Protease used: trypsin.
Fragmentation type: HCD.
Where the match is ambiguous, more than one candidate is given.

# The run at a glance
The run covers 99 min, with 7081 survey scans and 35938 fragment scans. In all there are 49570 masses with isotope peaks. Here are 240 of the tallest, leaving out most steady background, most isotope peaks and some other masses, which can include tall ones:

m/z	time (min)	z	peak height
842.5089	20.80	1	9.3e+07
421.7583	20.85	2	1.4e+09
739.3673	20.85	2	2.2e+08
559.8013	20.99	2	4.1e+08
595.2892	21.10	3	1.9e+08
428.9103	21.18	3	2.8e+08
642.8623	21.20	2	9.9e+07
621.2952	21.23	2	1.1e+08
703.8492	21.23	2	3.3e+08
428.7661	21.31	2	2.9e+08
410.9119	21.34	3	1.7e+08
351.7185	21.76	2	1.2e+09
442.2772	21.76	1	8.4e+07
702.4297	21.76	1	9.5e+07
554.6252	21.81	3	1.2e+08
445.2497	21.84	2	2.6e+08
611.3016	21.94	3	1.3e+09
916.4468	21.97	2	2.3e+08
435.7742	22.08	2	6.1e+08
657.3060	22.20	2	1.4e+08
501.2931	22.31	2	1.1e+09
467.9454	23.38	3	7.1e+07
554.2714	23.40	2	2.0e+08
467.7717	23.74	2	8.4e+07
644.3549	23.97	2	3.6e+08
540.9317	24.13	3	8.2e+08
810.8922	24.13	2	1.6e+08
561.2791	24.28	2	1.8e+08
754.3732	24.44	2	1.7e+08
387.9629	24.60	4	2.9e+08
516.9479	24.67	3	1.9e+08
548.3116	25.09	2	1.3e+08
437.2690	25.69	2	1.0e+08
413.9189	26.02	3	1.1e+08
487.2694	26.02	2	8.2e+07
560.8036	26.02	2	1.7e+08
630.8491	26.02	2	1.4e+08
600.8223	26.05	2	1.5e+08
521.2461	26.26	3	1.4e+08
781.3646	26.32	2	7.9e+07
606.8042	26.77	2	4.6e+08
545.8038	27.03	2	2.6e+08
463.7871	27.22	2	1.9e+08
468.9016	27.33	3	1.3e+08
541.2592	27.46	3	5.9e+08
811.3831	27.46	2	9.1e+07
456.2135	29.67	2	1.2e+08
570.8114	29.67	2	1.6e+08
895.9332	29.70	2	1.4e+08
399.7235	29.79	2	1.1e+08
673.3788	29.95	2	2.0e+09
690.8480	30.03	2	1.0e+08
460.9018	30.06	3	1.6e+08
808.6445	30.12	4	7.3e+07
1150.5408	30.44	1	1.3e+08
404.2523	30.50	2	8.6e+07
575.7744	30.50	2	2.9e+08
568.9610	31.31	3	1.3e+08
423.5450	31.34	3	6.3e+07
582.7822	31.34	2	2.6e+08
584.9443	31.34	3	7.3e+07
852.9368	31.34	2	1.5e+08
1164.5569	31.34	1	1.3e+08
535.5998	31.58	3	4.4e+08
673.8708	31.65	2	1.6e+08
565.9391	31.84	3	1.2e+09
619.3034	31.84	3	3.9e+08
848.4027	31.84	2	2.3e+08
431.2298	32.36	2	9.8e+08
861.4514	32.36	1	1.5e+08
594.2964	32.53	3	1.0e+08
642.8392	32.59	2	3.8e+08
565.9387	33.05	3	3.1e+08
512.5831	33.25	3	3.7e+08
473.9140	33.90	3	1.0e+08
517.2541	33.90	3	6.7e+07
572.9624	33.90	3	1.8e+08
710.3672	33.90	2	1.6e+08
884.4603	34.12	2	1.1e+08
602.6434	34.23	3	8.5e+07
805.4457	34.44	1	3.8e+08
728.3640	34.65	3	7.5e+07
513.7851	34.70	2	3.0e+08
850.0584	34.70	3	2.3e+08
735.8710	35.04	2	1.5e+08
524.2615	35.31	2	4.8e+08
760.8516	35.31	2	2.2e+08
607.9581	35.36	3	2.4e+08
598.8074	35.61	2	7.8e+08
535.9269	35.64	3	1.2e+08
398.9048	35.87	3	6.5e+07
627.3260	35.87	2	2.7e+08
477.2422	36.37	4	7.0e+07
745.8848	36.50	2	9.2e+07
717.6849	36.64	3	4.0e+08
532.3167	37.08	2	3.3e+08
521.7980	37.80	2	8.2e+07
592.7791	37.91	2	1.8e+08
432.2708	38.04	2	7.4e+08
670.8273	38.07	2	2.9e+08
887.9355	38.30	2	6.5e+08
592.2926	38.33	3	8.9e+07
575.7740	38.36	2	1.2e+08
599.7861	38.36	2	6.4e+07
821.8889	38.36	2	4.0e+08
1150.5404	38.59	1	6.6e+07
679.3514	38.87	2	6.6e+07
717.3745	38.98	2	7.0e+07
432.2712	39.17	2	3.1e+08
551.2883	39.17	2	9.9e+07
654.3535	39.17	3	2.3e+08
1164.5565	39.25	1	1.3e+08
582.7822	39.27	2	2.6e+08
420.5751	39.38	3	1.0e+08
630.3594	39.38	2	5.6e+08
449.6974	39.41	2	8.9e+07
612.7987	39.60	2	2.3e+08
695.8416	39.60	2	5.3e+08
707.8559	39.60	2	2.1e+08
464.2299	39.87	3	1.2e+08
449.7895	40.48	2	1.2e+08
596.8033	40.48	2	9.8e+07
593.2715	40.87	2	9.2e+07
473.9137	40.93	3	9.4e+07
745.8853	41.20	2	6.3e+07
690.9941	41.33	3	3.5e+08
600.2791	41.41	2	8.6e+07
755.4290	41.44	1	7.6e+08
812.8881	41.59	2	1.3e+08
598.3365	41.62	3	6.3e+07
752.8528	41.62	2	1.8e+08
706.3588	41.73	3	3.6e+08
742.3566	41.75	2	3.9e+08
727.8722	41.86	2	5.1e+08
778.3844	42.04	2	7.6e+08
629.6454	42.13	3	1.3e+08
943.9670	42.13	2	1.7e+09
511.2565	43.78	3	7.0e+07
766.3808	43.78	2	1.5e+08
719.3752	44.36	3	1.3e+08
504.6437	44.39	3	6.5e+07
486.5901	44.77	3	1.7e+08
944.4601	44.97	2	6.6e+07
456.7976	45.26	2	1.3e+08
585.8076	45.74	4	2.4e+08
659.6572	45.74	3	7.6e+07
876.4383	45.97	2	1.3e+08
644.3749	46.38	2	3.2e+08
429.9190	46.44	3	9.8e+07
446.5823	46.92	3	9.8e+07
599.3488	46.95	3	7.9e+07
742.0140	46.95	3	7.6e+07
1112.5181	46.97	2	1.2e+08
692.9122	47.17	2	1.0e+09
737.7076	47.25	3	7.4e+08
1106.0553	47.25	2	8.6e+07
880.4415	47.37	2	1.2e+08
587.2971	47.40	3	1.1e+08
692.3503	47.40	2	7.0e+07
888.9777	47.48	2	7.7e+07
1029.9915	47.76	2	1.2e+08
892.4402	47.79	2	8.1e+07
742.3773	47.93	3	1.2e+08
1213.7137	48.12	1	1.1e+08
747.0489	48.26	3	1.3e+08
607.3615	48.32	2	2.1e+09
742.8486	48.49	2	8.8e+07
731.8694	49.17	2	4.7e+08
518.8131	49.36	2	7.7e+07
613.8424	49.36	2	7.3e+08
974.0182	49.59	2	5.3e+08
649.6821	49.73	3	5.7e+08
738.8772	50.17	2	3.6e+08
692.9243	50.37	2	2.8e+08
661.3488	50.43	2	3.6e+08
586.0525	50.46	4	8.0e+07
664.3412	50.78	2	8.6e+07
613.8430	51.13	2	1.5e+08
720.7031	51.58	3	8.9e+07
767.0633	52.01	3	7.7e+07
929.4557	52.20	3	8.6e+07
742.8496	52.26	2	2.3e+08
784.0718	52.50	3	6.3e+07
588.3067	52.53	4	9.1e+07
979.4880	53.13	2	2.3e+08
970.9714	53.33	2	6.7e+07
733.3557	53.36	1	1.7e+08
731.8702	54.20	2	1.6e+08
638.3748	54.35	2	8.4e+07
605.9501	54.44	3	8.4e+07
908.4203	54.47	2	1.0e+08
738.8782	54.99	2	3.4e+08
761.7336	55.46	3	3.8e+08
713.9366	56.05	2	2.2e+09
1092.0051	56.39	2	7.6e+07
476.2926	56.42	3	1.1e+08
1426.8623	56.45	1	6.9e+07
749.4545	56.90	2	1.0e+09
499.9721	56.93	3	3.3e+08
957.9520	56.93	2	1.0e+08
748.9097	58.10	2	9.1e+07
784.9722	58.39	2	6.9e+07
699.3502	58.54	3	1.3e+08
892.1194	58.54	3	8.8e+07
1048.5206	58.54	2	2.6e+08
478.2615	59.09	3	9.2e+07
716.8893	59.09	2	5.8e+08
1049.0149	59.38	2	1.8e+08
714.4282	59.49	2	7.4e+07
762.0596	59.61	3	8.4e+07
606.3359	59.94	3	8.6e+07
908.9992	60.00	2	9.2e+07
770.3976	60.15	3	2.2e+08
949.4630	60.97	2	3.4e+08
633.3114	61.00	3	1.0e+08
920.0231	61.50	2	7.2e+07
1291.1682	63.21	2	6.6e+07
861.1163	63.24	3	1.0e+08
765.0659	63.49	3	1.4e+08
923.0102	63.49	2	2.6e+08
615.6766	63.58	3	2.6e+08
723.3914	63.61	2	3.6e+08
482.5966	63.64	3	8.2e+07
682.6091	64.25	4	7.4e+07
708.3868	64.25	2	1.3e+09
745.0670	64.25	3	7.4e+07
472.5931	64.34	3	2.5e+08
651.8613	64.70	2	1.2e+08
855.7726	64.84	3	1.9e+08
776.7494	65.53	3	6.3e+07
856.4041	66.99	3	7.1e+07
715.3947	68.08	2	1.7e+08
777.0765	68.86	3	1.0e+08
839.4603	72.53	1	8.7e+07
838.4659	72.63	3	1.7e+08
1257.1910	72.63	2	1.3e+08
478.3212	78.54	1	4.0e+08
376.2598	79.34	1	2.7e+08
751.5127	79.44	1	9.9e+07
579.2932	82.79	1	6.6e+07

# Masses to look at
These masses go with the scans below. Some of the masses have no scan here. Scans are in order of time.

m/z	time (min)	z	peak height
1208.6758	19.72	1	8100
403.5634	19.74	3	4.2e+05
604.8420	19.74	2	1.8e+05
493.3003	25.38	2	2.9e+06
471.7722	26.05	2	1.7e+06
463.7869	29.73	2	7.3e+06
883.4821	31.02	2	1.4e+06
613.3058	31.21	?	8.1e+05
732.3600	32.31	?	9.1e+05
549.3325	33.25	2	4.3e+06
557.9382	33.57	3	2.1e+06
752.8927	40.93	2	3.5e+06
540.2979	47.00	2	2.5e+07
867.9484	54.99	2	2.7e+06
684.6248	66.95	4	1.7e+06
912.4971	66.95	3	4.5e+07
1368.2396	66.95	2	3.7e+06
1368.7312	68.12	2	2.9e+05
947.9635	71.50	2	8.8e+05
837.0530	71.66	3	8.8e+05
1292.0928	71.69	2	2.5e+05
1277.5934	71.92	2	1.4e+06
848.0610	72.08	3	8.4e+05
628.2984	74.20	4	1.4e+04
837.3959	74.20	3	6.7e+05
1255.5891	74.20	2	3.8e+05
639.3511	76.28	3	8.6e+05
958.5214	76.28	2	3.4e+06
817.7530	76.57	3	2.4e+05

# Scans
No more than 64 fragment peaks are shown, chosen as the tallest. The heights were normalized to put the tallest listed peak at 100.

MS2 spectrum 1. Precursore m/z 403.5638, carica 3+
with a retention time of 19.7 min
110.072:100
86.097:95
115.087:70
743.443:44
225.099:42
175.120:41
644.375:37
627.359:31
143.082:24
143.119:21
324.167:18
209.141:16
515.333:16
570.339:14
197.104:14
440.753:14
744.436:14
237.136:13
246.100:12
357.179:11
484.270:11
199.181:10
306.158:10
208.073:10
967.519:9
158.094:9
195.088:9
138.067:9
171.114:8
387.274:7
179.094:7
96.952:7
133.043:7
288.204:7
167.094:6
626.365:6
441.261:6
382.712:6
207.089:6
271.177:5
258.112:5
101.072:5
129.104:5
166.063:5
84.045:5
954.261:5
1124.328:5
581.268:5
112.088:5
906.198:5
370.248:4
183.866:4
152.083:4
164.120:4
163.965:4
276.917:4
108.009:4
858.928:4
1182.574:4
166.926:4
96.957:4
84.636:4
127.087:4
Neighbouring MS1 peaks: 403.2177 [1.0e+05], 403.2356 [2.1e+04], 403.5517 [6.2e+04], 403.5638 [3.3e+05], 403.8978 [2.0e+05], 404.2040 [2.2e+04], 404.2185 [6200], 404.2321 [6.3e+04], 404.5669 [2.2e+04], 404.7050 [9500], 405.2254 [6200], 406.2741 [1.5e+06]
Assignment: AAVSHVQ[Deamidated]QVLR (0.98)
Explained peaks: 175.120 (y1) | 288.204 (y2) | 387.274 (y3) | 515.333 (y4) | 644.375 (y5) | 743.443 (y6) | 440.753 (y7^2) | 484.270 (y8^2) | 143.082 (b2) | 158.094 (y1-NH3) | 271.177 (y2-NH3) | 370.248 (y3-NH3) | 115.087 (a2) | 143.119 (internal-AV-CO) | 171.114 (internal-AV) | 197.104 (internal-SH-CO) | 207.089 (internal-SH-H2O) | 209.141 (internal-HV-CO) | 225.099 (internal-SH) | 237.136 (internal-HV) | 306.158 (internal-VSH-H2O) | 324.167 (internal-VSH) | 357.179 (internal-VQ[Deamidated]Q) | 84.045 (imm Q-NH3) | 86.097 (imm L/I) | 101.072 (imm Q) | 110.072 (imm H) | 112.088 (imm R-NH3)

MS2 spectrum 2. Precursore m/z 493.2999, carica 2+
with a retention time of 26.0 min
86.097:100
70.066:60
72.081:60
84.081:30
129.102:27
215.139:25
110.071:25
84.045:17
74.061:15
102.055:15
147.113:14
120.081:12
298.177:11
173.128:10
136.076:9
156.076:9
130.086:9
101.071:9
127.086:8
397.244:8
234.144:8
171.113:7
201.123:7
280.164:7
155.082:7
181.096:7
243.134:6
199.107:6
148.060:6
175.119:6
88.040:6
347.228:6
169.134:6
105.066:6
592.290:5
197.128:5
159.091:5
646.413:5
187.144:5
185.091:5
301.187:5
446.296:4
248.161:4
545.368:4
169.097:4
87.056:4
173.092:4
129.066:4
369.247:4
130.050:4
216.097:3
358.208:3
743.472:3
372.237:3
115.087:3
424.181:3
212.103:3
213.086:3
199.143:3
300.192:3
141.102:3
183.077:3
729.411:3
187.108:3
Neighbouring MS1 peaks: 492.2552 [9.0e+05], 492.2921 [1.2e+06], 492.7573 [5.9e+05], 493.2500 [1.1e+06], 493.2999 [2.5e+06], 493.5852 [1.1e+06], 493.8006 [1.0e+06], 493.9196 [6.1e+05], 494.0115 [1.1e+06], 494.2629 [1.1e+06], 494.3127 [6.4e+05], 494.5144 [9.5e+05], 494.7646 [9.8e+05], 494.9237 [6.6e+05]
Assignment: LEPTVVLSK (0.99)
Explained peaks: 147.113 (y1) | 234.144 (y2) | 347.228 (y3) | 446.296 (y4) | 545.368 (y5) | 646.413 (y6) | 743.472 (y7) | 372.237 (y7^2) | 243.134 (b2) | 129.102 (y1-H2O) | 130.086 (y1-NH3) | 215.139 (a2) | 171.113 (internal-PT-CO) | 173.128 (internal-TV-CO) | 181.096 (internal-PT-H2O) | 199.107 (internal-PT) | 199.143 (internal-VV) | 201.123 (internal-TV) | 280.164 (internal-PTV-H2O) | 298.177 (internal-PTV) | 300.192 (internal-TVV) | 397.244 (internal-PTVV) | 70.066 (imm P) | 72.081 (imm V) | 74.061 (imm T) | 84.045 (imm E-H2O) | 84.081 (imm K-NH3) | 86.097 (imm L/I) | 102.055 (imm E)

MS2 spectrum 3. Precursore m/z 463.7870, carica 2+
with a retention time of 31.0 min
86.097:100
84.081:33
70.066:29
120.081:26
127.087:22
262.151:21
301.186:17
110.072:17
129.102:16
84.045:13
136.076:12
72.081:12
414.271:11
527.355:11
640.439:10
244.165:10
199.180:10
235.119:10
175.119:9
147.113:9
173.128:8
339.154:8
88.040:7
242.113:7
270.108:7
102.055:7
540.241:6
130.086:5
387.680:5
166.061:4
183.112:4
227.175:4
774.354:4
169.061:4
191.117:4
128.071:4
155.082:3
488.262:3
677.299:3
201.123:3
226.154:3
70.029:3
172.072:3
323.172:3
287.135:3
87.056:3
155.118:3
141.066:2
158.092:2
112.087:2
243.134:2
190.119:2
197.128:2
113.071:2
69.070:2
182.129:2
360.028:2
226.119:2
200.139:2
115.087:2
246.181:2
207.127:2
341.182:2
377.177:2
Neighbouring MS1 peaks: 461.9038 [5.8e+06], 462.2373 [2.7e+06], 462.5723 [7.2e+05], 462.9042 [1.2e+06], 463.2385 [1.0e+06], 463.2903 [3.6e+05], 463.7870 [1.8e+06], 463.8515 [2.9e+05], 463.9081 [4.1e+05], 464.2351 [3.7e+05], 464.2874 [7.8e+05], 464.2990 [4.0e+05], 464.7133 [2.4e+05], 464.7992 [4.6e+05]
Assignment: DK[Carbamyl]IILGPK (0.80); alternatively [Carbamyl]-DKIILGPK (0.10)
Explained peaks (first sequence): 147.113 (y1) | 244.165 (y2) | 301.186 (y3) | 414.271 (y4) | 527.355 (y5) | 640.439 (y6) | 287.135 (b2) | 129.102 (y1-H2O) | 130.086 (y1-NH3) | 226.154 (y2-H2O) | 270.108 (b2-NH3) | 88.040 (a1) | 70.066 (imm P) | 84.081 (imm K-NH3) | 86.097 (imm L/I)

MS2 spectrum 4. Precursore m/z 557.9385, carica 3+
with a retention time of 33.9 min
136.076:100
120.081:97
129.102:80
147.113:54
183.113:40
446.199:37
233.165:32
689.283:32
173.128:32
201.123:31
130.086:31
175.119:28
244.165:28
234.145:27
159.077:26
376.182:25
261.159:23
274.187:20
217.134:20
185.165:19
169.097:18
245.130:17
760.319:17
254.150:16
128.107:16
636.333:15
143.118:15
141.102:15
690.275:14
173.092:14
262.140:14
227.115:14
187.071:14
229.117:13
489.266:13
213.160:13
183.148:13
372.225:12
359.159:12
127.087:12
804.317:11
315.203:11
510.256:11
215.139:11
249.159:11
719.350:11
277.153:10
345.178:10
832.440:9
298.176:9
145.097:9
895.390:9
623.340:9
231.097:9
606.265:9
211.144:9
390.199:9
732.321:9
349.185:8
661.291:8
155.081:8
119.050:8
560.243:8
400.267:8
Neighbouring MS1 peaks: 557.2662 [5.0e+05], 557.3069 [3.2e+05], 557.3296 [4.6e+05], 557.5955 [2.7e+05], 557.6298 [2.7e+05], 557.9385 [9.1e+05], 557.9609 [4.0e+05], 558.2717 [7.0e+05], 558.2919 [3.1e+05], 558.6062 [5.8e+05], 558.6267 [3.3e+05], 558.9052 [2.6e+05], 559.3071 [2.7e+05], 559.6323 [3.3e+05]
Assignment: SSRN[Deamidated]NEAYLFINDK (0.80); alternatively SSRNN[Deamidated]EAYLFINDK (0.15)
Explained peaks (first sequence): 147.113 (y1) | 262.140 (y2) | 376.182 (y3) | 489.266 (y4) | 636.333 (y5) | 446.199 (b4) | 560.243 (b5) | 689.283 (b6) | 760.319 (b7) | 129.102 (y1-H2O) | 130.086 (y1-NH3) | 359.159 (y3-NH3) | 661.291 (a6) | 120.081 (imm F) | 136.076 (imm Y)

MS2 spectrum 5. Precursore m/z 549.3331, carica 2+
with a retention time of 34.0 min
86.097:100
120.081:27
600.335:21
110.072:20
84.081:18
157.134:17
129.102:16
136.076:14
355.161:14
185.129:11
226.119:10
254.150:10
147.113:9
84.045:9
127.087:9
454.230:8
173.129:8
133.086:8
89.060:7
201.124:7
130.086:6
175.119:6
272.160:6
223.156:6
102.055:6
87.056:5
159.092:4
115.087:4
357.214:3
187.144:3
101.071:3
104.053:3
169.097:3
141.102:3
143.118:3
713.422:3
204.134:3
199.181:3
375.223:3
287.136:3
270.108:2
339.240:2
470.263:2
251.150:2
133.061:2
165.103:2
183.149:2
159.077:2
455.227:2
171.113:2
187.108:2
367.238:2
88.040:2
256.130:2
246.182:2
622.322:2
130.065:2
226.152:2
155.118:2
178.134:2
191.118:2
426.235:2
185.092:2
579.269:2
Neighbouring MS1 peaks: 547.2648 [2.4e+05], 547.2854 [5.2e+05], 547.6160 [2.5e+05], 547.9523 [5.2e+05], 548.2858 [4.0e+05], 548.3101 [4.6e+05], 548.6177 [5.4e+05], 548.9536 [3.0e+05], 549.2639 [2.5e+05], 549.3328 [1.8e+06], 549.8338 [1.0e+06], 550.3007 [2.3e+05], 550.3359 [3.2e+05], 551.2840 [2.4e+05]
Assignment: LASLIPQEVK (0.99)
Explained peaks: 147.113 (y1) | 246.182 (y2) | 375.223 (y3) | 600.335 (y5) | 713.422 (y6) | 357.214 (y6^2) | 185.129 (b2) | 272.160 (b3) | 129.102 (y1-H2O) | 130.086 (y1-NH3) | 254.150 (b3-H2O) | 367.238 (b4-H2O) | 157.134 (a2) | 159.077 (internal-AS) | 173.129 (internal-SL-CO) | 201.124 (internal-SL) | 226.119 (internal-PQ) | 355.161 (internal-PQE) | 454.230 (internal-PQEV) | 84.045 (imm E-H2O) | 84.081 (imm K-NH3) | 86.097 (imm L/I) | 101.071 (imm Q) | 102.055 (imm E)

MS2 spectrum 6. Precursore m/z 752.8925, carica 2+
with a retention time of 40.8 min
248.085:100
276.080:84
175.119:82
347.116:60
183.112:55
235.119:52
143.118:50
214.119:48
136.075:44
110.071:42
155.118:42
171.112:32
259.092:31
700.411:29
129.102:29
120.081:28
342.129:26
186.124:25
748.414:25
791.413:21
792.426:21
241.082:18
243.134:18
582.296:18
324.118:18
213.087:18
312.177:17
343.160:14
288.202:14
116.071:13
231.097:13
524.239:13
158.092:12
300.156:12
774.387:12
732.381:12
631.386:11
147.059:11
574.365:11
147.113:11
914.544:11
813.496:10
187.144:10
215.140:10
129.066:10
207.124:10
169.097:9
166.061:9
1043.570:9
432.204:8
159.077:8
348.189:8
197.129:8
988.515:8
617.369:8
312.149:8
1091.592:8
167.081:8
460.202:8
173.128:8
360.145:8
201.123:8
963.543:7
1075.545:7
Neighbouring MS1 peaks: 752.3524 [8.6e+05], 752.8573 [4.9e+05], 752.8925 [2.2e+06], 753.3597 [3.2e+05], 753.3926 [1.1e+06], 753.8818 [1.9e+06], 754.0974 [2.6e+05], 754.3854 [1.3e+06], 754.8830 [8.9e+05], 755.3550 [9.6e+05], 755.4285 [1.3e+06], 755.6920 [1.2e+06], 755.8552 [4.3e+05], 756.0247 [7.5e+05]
Assignment: NGLEETIC[Propionamide]SAKIR (0.40); alternatively none of these (0.60)
Explained peaks: 175.119 (y1) | 288.202 (y2) | 574.365 (y5) | 748.414 (y6) | 1091.592 (y9) | 158.092 (y1-NH3)

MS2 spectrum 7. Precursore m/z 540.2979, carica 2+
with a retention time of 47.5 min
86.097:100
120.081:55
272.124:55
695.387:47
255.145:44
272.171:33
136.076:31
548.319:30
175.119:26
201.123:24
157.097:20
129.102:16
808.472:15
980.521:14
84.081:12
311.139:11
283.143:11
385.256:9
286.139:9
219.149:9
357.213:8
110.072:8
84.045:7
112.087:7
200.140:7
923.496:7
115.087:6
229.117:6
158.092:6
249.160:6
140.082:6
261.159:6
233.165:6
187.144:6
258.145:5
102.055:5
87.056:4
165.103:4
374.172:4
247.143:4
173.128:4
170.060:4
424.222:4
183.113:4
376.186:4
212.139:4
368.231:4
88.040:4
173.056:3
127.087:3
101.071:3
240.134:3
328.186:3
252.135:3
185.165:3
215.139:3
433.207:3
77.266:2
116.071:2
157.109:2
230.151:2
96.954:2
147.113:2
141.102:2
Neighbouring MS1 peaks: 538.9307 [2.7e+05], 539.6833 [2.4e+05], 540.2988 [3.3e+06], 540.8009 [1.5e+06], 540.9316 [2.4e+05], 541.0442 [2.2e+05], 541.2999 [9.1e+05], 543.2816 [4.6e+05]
Assignment: VGDIFYIPR (0.99)
Explained peaks: 175.119 (y1) | 272.171 (y2) | 385.256 (y3) | 548.319 (y4) | 695.387 (y5) | 808.472 (y6) | 923.496 (y7) | 980.521 (y8) | 157.097 (b2) | 272.124 (b3) | 157.109 (y1-H2O) | 158.092 (y1-NH3) | 255.145 (y2-NH3) | 368.231 (y3-NH3) | 129.102 (a2) | 173.056 (internal-GD) | 201.123 (internal-DI-CO) | 229.117 (internal-DI) | 233.165 (internal-IF-CO) | 261.159 (internal-IF) | 283.143 (internal-FY-CO) | 286.139 (internal-GDI) | 311.139 (internal-FY) | 376.186 (internal-DIF) | 424.222 (internal-IFY) | 433.207 (internal-GDIF) | 86.097 (imm L/I) | 88.040 (imm D) | 112.087 (imm R-NH3) | 120.081 (imm F) | 136.076 (imm Y)

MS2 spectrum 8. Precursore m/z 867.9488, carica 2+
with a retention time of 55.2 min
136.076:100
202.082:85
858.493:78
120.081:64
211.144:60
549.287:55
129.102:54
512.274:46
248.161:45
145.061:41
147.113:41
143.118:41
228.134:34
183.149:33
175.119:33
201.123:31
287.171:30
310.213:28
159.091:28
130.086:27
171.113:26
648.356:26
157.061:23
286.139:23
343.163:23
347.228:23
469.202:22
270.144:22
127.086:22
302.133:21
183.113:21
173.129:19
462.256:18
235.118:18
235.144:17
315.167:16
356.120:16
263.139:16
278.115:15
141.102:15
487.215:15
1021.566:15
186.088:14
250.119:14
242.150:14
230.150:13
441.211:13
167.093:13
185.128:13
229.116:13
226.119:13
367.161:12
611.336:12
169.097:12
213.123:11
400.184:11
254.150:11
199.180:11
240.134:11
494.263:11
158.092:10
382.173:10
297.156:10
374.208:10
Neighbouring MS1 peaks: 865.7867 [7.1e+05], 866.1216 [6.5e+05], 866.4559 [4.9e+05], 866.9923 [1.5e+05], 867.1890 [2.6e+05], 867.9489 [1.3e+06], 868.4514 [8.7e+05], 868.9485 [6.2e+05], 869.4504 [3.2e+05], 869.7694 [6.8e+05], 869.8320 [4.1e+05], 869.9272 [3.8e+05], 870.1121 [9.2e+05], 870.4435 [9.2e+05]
Assignment: SGGLGDLNYPLVSDVTK (0.99)
Explained peaks: 147.113 (y1) | 248.161 (y2) | 347.228 (y3) | 462.256 (y4) | 549.287 (y5) | 648.356 (y6) | 858.493 (y8) | 1021.566 (y9) | 145.061 (b2) | 202.082 (b3) | 315.167 (b4) | 487.215 (b6) | 129.102 (y1-H2O) | 130.086 (y1-NH3) | 230.150 (y2-H2O) | 297.156 (b4-H2O) | 469.202 (b6-H2O) | 287.171 (a4) | 228.134 (internal-GGL) | 286.139 (internal-LGD) | 302.133 (internal-VSD) | 310.213 (internal-PLV) | 343.163 (internal-DLN) | 374.208 (internal-YPL) | 400.184 (internal-GDLN) | 512.274 (internal-PLVSD) | 611.336 (internal-PLVSDV) | 136.076 (imm Y)

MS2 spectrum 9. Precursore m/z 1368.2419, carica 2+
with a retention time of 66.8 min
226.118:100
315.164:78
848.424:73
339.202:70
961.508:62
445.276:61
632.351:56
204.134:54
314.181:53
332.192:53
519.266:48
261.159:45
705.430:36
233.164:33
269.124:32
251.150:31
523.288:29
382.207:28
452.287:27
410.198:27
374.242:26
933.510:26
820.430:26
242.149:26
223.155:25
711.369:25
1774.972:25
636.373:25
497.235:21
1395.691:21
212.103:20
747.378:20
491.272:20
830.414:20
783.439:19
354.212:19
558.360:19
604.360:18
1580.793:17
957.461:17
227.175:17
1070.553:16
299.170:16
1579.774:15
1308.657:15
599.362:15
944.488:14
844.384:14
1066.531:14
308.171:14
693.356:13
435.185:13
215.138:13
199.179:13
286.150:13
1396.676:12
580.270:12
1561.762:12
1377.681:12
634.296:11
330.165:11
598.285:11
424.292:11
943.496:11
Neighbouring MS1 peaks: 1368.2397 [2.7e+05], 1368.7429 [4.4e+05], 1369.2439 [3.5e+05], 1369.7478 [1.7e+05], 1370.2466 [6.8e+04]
Assignment: TIDPNGLHLPSYSPSPQLIFIIQGK (0.99)
Explained peaks: 204.134 (y2) | 332.192 (y3) | 445.276 (y4) | 558.360 (y5) | 705.430 (y6) | 1774.972 (y16) | 215.138 (b2) | 330.165 (b3) | 598.285 (b6) | 711.369 (b7) | 848.424 (b8) | 961.508 (b9) | 1308.657 (b12) | 1395.691 (b13) | 1579.774 (b15) | 314.181 (y3-H2O) | 315.164 (y3-NH3) | 580.270 (b6-H2O) | 693.356 (b7-H2O) | 830.414 (b8-H2O) | 943.496 (b9-H2O) | 944.488 (b9-NH3) | 1377.681 (b13-H2O) | 1561.762 (b15-H2O) | 820.430 (a8) | 933.510 (a9) | 269.124 (internal-PNG) | 299.170 (internal-IQG) | 308.171 (internal-GLH) | 339.202 (internal-PQL) | 374.242 (internal-LIF) | 382.207 (internal-PNGL) | 435.185 (internal-PSYS) | 452.287 (internal-PQLI) | 519.266 (internal-PNGLH) | 523.288 (internal-PSPQL) | 632.351 (internal-PNGLHL) | 636.373 (internal-PSPQLI)

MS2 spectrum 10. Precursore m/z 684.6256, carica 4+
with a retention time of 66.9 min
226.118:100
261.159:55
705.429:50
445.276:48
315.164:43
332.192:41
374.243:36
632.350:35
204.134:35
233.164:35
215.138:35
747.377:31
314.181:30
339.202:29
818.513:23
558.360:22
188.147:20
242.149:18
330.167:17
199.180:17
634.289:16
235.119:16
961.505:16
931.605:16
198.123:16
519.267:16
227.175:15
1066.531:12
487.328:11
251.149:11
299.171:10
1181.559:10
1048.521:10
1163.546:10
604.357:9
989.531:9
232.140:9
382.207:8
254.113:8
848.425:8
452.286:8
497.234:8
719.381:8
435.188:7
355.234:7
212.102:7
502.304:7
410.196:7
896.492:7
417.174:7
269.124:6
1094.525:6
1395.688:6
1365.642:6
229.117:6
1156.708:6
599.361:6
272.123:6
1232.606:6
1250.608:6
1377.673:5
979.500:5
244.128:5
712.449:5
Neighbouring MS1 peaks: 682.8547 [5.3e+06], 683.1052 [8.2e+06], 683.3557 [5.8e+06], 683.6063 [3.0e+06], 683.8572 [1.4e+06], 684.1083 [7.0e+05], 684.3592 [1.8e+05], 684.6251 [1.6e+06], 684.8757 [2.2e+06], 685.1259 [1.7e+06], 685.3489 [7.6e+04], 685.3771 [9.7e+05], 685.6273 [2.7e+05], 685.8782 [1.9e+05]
The same neutral mass as scan 9, at another charge and at about the same time. Shared peaks include scan 9's b8, b9, b13, y2, y3, y4, y5 and y6.
Assignment: TIDPNGLHLPSYSPSPQLIFIIQGK (0.99)
Explained peaks: 204.134 (y2) | 332.192 (y3) | 445.276 (y4) | 558.360 (y5) | 705.429 (y6) | 818.513 (y7) | 1156.708 (y10) | 215.138 (b2) | 330.167 (b3) | 848.425 (b8) | 961.505 (b9) | 1395.688 (b13) | 314.181 (y3-H2O) | 315.164 (y3-NH3) | 1377.673 (b13-H2O) | 254.113 (internal-SPS-H2O) | 269.124 (internal-PNG) | 272.123 (internal-SPS) | 299.171 (internal-IQG) | 339.202 (internal-PQL) | 355.234 (internal-QLI) | 374.243 (internal-LIF) | 382.207 (internal-PNGL) | 435.188 (internal-PSYS) | 452.286 (internal-PQLI) | 487.328 (internal-LIFI) | 502.304 (internal-QLIF) | 519.267 (internal-PNGLH) | 632.350 (internal-PNGLHL)

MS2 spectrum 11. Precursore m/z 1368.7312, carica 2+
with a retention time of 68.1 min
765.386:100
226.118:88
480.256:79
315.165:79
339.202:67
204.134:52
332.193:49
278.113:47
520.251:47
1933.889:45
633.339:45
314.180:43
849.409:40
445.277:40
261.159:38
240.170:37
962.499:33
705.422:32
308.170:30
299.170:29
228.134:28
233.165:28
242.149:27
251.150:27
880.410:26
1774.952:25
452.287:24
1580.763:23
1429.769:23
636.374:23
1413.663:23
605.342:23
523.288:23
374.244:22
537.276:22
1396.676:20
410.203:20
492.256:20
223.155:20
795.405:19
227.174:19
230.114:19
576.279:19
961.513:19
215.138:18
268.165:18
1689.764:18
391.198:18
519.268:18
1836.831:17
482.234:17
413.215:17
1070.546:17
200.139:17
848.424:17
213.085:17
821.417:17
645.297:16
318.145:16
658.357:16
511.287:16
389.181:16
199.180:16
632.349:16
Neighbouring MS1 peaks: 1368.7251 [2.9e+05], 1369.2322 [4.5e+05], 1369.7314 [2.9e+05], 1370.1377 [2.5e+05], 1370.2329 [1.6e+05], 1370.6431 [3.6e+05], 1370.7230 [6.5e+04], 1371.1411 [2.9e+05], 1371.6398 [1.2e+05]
Against scan 10, the neutral mass is about 0.97 Da heavier. Recurring here: that scan's b2, y2, y3, y4 and y6. Shifted by that mass: scan 10's b8 to 849.409, b9 to 962.499, b13 to 1396.676.
Assignment: TIDPN[Deamidated]GLHLPSYSPSPQLIFIIQGK (0.75); alternatively none of these (0.25)
Explained peaks: 204.134 (y2) | 332.193 (y3) | 445.277 (y4) | 705.422 (y6) | 1774.952 (y16) | 215.138 (b2) | 849.409 (b8) | 962.499 (b9) | 1396.676 (b13) | 1580.763 (b15) | 314.180 (y3-H2O) | 315.165 (y3-NH3) | 821.417 (a8) | 299.170 (internal-IQG) | 308.170 (internal-GLH) | 339.202 (internal-PQL) | 374.244 (internal-LIF) | 410.203 (internal-PSPQ) | 452.287 (internal-PQLI) | 520.251 (internal-PN[Deamidated]GLH) | 523.288 (internal-PSPQL) | 633.339 (internal-PN[Deamidated]GLHL) | 636.374 (internal-PSPQLI)

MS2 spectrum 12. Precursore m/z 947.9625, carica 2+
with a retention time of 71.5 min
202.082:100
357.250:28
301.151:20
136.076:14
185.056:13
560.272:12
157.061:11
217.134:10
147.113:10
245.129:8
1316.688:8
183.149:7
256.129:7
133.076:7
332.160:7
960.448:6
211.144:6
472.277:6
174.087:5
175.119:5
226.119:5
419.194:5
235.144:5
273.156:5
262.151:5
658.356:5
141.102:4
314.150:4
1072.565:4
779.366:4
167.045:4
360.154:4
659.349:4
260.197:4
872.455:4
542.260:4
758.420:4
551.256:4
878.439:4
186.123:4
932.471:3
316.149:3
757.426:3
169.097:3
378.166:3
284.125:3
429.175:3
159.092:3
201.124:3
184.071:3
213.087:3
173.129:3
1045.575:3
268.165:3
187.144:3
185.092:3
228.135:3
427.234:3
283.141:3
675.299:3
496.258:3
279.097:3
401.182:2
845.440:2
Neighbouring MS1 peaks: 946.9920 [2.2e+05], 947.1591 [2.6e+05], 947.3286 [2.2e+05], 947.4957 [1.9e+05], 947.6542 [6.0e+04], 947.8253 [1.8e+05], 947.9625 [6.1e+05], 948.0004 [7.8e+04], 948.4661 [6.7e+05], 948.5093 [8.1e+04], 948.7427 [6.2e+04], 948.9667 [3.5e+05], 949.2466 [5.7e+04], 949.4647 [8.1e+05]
Assignment: SNVYDPFSLDVWDPLK (0.99)
Explained peaks: 147.113 (y1) | 260.197 (y2) | 357.250 (y3) | 472.277 (y4) | 658.356 (y5) | 757.426 (y6) | 872.455 (y7) | 1072.565 (y9) | 1316.688 (y11) | 202.082 (b2) | 301.151 (b3) | 184.071 (b2-H2O) | 185.056 (b2-NH3) | 283.141 (b3-H2O) | 284.125 (b3-NH3) | 174.087 (a2) | 273.156 (a3) | 173.129 (internal-SL-CO) | 183.149 (internal-PL-CO) | 185.092 (internal-DP-CO) | 201.124 (internal-SL) | 211.144 (internal-PL) | 213.087 (internal-DP) | 217.134 (internal-PF-CO) | 245.129 (internal-PF) | 279.097 (internal-YD) | 314.150 (internal-PFS-H2O) | 316.149 (internal-SLD) | 332.160 (internal-PFS) | 360.154 (internal-DPF) | 378.166 (internal-VYD) | 401.182 (internal-DVW) | 560.272 (internal-PFSLD) | 136.076 (imm Y) | 159.092 (imm W)

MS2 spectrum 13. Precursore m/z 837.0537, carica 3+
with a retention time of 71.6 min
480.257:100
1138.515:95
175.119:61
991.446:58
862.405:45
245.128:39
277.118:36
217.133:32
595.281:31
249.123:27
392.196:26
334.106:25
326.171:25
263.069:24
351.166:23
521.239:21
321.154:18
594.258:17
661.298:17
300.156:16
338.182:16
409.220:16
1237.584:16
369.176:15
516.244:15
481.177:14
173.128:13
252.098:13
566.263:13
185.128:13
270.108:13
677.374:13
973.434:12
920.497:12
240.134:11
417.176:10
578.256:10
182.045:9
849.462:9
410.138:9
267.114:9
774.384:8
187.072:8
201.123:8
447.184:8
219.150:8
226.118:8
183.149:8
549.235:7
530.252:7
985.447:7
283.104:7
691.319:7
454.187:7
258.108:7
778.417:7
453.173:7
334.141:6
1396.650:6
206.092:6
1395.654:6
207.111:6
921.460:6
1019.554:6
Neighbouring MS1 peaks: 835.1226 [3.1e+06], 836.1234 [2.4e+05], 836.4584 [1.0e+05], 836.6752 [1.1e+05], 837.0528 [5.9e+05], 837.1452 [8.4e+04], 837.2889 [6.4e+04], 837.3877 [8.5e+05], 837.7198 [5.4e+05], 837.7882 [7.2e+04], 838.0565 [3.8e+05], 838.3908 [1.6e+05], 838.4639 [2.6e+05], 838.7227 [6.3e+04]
Assignment: IADM[Oxidation]FPFFEGTVFEN[Ammonia-loss]GIDAAYR (0.70); alternatively none of these (0.30)
Explained peaks: 175.119 (y1) | 338.182 (y2) | 409.220 (y3) | 480.257 (y4) | 595.281 (y5) | 862.405 (y8) | 991.446 (y9) | 1138.515 (y10) | 1237.584 (y11) | 1395.654 (y13) | 185.128 (b2) | 300.156 (b3) | 594.258 (b5) | 985.447 (b8) | 321.154 (y2-NH3) | 392.196 (y3-NH3) | 578.256 (y5-NH3) | 973.434 (y9-H2O) | 774.384 (b7-CH4SO) | 566.263 (a5) | 173.128 (internal-TV-CO) | 187.072 (internal-AD) | 201.123 (internal-TV) | 217.133 (internal-FP-CO) | 245.128 (internal-FP) | 249.123 (internal-FE-CO) | 258.108 (internal-DAA) | 263.069 (internal-DM[Oxidation]) | 277.118 (internal-FE) | 334.106 (internal-ADM[Oxidation]) | 334.141 (internal-FEG) | 410.138 (internal-DM[Oxidation]F) | 481.177 (internal-ADM[Oxidation]F) | 521.239 (internal-PFFE) | 1396.650 (y13 isotope)

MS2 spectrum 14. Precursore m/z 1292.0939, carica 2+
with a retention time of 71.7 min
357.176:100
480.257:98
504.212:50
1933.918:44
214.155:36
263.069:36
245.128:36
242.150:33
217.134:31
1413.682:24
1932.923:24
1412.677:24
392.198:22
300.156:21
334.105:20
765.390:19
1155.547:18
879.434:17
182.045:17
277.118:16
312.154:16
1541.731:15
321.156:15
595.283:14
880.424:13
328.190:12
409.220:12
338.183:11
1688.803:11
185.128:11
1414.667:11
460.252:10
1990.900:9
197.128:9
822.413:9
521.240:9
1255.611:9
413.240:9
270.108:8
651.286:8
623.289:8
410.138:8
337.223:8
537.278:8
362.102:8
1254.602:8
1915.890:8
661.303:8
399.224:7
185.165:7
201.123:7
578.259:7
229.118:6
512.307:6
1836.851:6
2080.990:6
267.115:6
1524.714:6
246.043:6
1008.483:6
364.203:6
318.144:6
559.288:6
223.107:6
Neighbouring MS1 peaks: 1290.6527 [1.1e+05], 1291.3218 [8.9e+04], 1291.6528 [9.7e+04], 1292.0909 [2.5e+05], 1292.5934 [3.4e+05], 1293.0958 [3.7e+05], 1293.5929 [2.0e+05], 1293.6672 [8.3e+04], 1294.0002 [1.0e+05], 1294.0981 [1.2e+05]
Assignment: [Carbamidomethyl]-IADM[Oxidation]FPFFEGTVFENGIDAAYR (0.75); alternatively none of these (0.25)
Explained peaks: 338.183 (y2) | 409.220 (y3) | 480.257 (y4) | 595.283 (y5) | 765.390 (y7) | 879.434 (y8) | 1008.483 (y9) | 1155.547 (y10) | 1254.602 (y11) | 1412.677 (y13) | 1541.731 (y14) | 1688.803 (y15) | 1932.923 (y17) | 242.150 (b2) | 357.176 (b3) | 504.212 (b4) | 651.286 (b5) | 321.156 (y2-NH3) | 392.198 (y3-NH3) | 578.259 (y5-NH3) | 1524.714 (y14-NH3) | 1915.890 (y17-NH3) | 214.155 (a2) | 623.289 (a5) | 201.123 (internal-TV) | 217.134 (internal-FP-CO) | 229.118 (internal-ID) | 245.128 (internal-FP) | 263.069 (internal-DM[Oxidation]) | 277.118 (internal-FE) | 300.156 (internal-IDA) | 334.105 (internal-ADM[Oxidation]) | 410.138 (internal-DM[Oxidation]F) | 521.240 (internal-PFFE) | 1255.611 (y11 isotope) | 1413.682 (y13 isotope) | 1933.918 (y17 isotope)

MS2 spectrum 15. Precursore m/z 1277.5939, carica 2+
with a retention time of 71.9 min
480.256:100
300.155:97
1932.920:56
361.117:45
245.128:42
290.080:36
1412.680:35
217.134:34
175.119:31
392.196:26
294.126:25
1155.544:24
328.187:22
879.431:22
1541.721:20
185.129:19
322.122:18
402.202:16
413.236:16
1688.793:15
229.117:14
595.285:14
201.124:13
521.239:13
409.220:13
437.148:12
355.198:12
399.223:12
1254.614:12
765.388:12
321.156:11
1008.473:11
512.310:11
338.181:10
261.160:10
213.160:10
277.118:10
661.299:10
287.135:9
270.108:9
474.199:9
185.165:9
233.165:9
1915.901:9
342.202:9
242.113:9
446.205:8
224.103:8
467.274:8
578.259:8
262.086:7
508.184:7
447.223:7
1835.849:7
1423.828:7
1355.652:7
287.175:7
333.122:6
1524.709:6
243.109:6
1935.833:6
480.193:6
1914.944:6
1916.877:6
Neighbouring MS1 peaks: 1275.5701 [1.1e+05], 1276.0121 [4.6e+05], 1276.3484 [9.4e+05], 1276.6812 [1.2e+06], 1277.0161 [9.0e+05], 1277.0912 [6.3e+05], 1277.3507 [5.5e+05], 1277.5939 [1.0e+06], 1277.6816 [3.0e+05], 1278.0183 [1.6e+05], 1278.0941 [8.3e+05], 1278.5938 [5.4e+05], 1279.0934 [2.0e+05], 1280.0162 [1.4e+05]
Assignment: unidentified

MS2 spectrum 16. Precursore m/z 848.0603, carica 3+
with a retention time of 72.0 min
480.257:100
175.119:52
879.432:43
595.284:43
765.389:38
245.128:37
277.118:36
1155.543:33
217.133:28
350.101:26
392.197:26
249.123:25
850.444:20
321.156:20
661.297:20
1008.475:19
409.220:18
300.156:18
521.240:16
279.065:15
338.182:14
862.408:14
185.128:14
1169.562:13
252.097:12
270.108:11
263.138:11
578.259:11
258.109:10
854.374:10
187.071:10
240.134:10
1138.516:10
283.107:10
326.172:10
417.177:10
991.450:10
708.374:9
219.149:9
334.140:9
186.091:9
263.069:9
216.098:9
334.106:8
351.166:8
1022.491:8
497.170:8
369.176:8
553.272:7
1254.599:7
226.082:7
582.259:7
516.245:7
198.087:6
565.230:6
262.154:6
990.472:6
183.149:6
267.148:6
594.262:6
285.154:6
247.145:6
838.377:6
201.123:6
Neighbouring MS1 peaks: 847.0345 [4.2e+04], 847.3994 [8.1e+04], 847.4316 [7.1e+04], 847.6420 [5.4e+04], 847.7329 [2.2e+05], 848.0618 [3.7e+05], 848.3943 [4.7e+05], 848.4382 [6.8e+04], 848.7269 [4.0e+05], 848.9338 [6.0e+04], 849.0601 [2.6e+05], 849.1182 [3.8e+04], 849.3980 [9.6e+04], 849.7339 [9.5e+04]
Assignment: IADM[Oxidation]FP[Oxidation]FFEGTVFENGIDAAYR (0.70); alternatively none of these (0.30)
Explained peaks: 175.119 (y1) | 338.182 (y2) | 409.220 (y3) | 480.257 (y4) | 595.284 (y5) | 708.374 (y6) | 765.389 (y7) | 879.432 (y8) | 1008.475 (y9) | 1155.543 (y10) | 185.128 (b2) | 300.156 (b3) | 594.262 (b5) | 854.374 (b7) | 321.156 (y2-NH3) | 392.197 (y3-NH3) | 578.259 (y5-NH3) | 862.408 (y8-NH3) | 990.472 (y9-H2O) | 991.450 (y9-NH3) | 1138.516 (y10-NH3) | 187.071 (internal-AD) | 201.123 (internal-TV) | 219.149 (internal-VF-CO) | 247.145 (internal-VF) | 249.123 (internal-FE-CO) | 258.109 (internal-DAA) | 263.069 (internal-DM[Oxidation]) | 277.118 (internal-FE) | 285.154 (internal-NGI) | 334.106 (internal-ADM[Oxidation]) | 334.140 (internal-FEG)

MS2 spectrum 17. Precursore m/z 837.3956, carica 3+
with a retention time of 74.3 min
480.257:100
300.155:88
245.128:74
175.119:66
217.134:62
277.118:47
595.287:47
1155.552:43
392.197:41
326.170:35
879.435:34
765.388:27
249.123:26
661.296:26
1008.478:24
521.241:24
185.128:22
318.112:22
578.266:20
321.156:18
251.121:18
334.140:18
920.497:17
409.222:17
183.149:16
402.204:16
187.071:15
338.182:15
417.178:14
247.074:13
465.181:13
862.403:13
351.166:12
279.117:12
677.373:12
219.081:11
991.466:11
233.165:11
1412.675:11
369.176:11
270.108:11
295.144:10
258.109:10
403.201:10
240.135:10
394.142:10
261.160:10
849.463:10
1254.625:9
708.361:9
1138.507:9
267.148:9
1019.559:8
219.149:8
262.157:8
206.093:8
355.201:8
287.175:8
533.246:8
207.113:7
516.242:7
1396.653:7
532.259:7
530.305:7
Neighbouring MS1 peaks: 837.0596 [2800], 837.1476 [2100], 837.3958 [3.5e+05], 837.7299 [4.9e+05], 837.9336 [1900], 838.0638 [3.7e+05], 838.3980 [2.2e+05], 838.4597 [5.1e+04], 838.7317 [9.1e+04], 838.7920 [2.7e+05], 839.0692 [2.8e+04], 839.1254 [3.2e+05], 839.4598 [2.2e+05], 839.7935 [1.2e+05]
Assignment: IADMFPFFEGTVFENGIDAAYR (0.99)
Explained peaks: 175.119 (y1) | 338.182 (y2) | 409.222 (y3) | 480.257 (y4) | 595.287 (y5) | 708.361 (y6) | 765.388 (y7) | 879.435 (y8) | 1008.478 (y9) | 1155.552 (y10) | 1254.625 (y11) | 1412.675 (y13) | 185.128 (b2) | 300.155 (b3) | 578.266 (b5) | 321.156 (y2-NH3) | 392.197 (y3-NH3) | 862.403 (y8-NH3) | 991.466 (y9-NH3) | 1138.507 (y10-NH3) | 187.071 (internal-AD) | 217.134 (internal-FP-CO) | 219.081 (internal-DM-CO) | 245.128 (internal-FP) | 247.074 (internal-DM) | 249.123 (internal-FE-CO) | 251.121 (internal-MF-CO) | 258.109 (internal-DAA) | 267.148 (internal-FF-CO) | 277.118 (internal-FE) | 279.117 (internal-MF) | 295.144 (internal-FF) | 318.112 (internal-ADM) | 334.140 (internal-FEG) | 394.142 (internal-DMF) | 465.181 (internal-ADMF) | 521.241 (internal-PFFE)

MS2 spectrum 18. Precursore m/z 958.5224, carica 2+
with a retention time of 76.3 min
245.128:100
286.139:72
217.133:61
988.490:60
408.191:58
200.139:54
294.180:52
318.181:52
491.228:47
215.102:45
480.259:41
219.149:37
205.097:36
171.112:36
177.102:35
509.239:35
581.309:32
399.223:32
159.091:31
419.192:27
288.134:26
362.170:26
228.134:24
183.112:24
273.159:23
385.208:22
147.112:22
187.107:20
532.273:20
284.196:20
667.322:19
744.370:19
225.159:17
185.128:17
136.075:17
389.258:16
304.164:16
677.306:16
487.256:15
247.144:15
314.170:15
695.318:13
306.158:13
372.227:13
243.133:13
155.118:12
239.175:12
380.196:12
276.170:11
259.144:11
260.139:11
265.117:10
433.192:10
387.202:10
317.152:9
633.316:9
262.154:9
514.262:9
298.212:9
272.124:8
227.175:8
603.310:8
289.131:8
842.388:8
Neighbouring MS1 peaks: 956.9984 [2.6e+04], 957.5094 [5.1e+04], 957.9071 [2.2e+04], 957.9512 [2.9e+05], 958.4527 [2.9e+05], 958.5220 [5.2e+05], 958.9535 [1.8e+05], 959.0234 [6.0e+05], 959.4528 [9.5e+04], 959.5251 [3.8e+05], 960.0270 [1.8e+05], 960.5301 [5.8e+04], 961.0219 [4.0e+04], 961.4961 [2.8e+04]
Assignment: LGFVDVALIPFYTWFK (0.99)
Explained peaks: 147.112 (y1) | 294.180 (y2) | 480.259 (y3) | 581.309 (y4) | 744.370 (y5) | 988.490 (y7) | 171.112 (b2) | 318.181 (b3) | 532.273 (b5) | 276.170 (y2-H2O) | 514.262 (b5-H2O) | 284.196 (internal-VAL) | 286.139 (internal-DVA) | 298.212 (internal-ALI) | 304.164 (internal-GFV) | 314.170 (internal-VDV) | 362.170 (internal-FVD) | 385.208 (internal-VDVA) | 399.223 (internal-DVAL) | 408.191 (internal-PFY) | 419.192 (internal-GFVD) | 509.239 (internal-PFYT) | 695.318 (internal-PFYTW) | 842.388 (internal-PFYTWF) | 136.075 (imm Y) | 159.091 (imm W)

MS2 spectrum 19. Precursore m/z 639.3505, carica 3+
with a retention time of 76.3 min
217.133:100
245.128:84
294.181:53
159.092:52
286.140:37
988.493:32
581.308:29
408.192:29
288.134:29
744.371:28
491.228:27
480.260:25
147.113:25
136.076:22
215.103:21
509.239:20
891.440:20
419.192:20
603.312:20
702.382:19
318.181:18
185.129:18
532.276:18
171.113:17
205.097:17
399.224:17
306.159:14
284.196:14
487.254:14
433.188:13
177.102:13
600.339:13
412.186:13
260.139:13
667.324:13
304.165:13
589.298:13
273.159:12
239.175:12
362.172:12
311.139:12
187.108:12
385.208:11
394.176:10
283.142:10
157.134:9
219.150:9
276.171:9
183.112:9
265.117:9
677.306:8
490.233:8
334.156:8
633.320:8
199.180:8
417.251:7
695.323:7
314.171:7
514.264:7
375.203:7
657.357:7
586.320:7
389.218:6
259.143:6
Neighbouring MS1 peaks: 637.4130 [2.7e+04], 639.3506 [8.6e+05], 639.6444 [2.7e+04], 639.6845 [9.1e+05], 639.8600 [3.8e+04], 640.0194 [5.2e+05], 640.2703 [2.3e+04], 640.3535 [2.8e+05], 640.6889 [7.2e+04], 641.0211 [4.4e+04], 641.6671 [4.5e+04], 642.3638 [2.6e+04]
Same neutral mass as scan 18, in a different charge state and at about the same time. The peaks in common include scan 18's b3, b5, y1, y2, y3, y4, y5 and y7.
Assignment: LGFVDVALIPFYTWFK (0.99)
Explained peaks: 147.113 (y1) | 294.181 (y2) | 480.260 (y3) | 581.308 (y4) | 744.371 (y5) | 891.440 (y6) | 988.493 (y7) | 171.113 (b2) | 318.181 (b3) | 417.251 (b4) | 532.276 (b5) | 702.382 (b7) | 276.171 (y2-H2O) | 514.264 (b5-H2O) | 284.196 (internal-VAL) | 286.140 (internal-DVA) | 304.165 (internal-GFV) | 314.171 (internal-VDV) | 362.172 (internal-FVD) | 385.208 (internal-VDVA) | 394.176 (internal-FYT-H2O) | 399.224 (internal-DVAL) | 408.192 (internal-PFY) | 412.186 (internal-FYT) | 419.192 (internal-GFVD) | 509.239 (internal-PFYT) | 695.323 (internal-PFYTW) | 136.076 (imm Y) | 159.092 (imm W)

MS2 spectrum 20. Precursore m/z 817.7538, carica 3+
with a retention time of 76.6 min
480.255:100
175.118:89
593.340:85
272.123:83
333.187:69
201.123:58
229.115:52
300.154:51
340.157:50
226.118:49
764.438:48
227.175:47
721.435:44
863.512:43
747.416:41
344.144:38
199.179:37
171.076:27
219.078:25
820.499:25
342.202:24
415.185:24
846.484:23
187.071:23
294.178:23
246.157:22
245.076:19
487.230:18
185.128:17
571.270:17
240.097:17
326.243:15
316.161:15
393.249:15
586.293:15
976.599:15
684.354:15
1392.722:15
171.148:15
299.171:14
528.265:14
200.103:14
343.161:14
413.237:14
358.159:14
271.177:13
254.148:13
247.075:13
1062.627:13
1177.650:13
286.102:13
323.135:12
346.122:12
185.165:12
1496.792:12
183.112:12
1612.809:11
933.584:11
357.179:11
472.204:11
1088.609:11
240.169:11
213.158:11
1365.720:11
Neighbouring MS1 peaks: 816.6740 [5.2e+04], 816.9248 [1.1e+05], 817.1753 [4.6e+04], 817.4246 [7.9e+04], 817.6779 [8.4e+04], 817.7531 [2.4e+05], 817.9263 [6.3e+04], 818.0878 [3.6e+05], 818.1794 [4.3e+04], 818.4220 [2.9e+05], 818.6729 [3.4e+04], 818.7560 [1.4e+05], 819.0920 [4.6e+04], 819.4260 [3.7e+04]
Assignment: no confident match

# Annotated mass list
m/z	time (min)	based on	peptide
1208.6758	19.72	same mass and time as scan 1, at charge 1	AAVSHVQ[Deamidated]QVLR
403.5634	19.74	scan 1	AAVSHVQ[Deamidated]QVLR
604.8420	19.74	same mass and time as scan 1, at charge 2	AAVSHVQ[Deamidated]QVLR
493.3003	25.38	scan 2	LEPTVVLSK
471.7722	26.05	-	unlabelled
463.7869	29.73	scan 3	DK[Carbamyl]IILGPK (site uncertain)
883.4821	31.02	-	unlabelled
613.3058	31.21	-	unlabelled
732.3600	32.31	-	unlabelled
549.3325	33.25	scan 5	LASLIPQEVK
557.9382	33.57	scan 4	SSRN[Deamidated]NEAYLFINDK (site uncertain)
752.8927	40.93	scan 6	NGLEETIC[Propionamide]SAKIR (only a guess)
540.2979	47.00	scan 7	VGDIFYIPR
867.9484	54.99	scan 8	SGGLGDLNYPLVSDVTK
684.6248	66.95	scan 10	TIDPNGLHLPSYSPSPQLIFIIQGK
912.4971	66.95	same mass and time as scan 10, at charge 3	TIDPNGLHLPSYSPSPQLIFIIQGK
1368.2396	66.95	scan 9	TIDPNGLHLPSYSPSPQLIFIIQGK
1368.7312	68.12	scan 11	TIDPN[Deamidated]GLHLPSYSPSPQLIFIIQGK (uncertain)
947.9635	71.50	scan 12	SNVYDPFSLDVWDPLK
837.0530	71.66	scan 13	IADM[Oxidation]FPFFEGTVFEN[Ammonia-loss]GIDAAYR (uncertain)
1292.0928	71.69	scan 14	[Carbamidomethyl]-IADM[Oxidation]FPFFEGTVFENGIDAAYR (uncertain)
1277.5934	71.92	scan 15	unlabelled
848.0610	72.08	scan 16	IADM[Oxidation]FP[Oxidation]FFEGTVFENGIDAAYR (uncertain)
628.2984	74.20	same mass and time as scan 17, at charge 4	IADMFPFFEGTVFENGIDAAYR
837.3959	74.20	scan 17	IADMFPFFEGTVFENGIDAAYR
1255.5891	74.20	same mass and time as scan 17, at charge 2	IADMFPFFEGTVFENGIDAAYR
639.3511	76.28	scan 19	LGFVDVALIPFYTWFK
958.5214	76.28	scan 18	LGFVDVALIPFYTWFK
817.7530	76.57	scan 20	unlabelled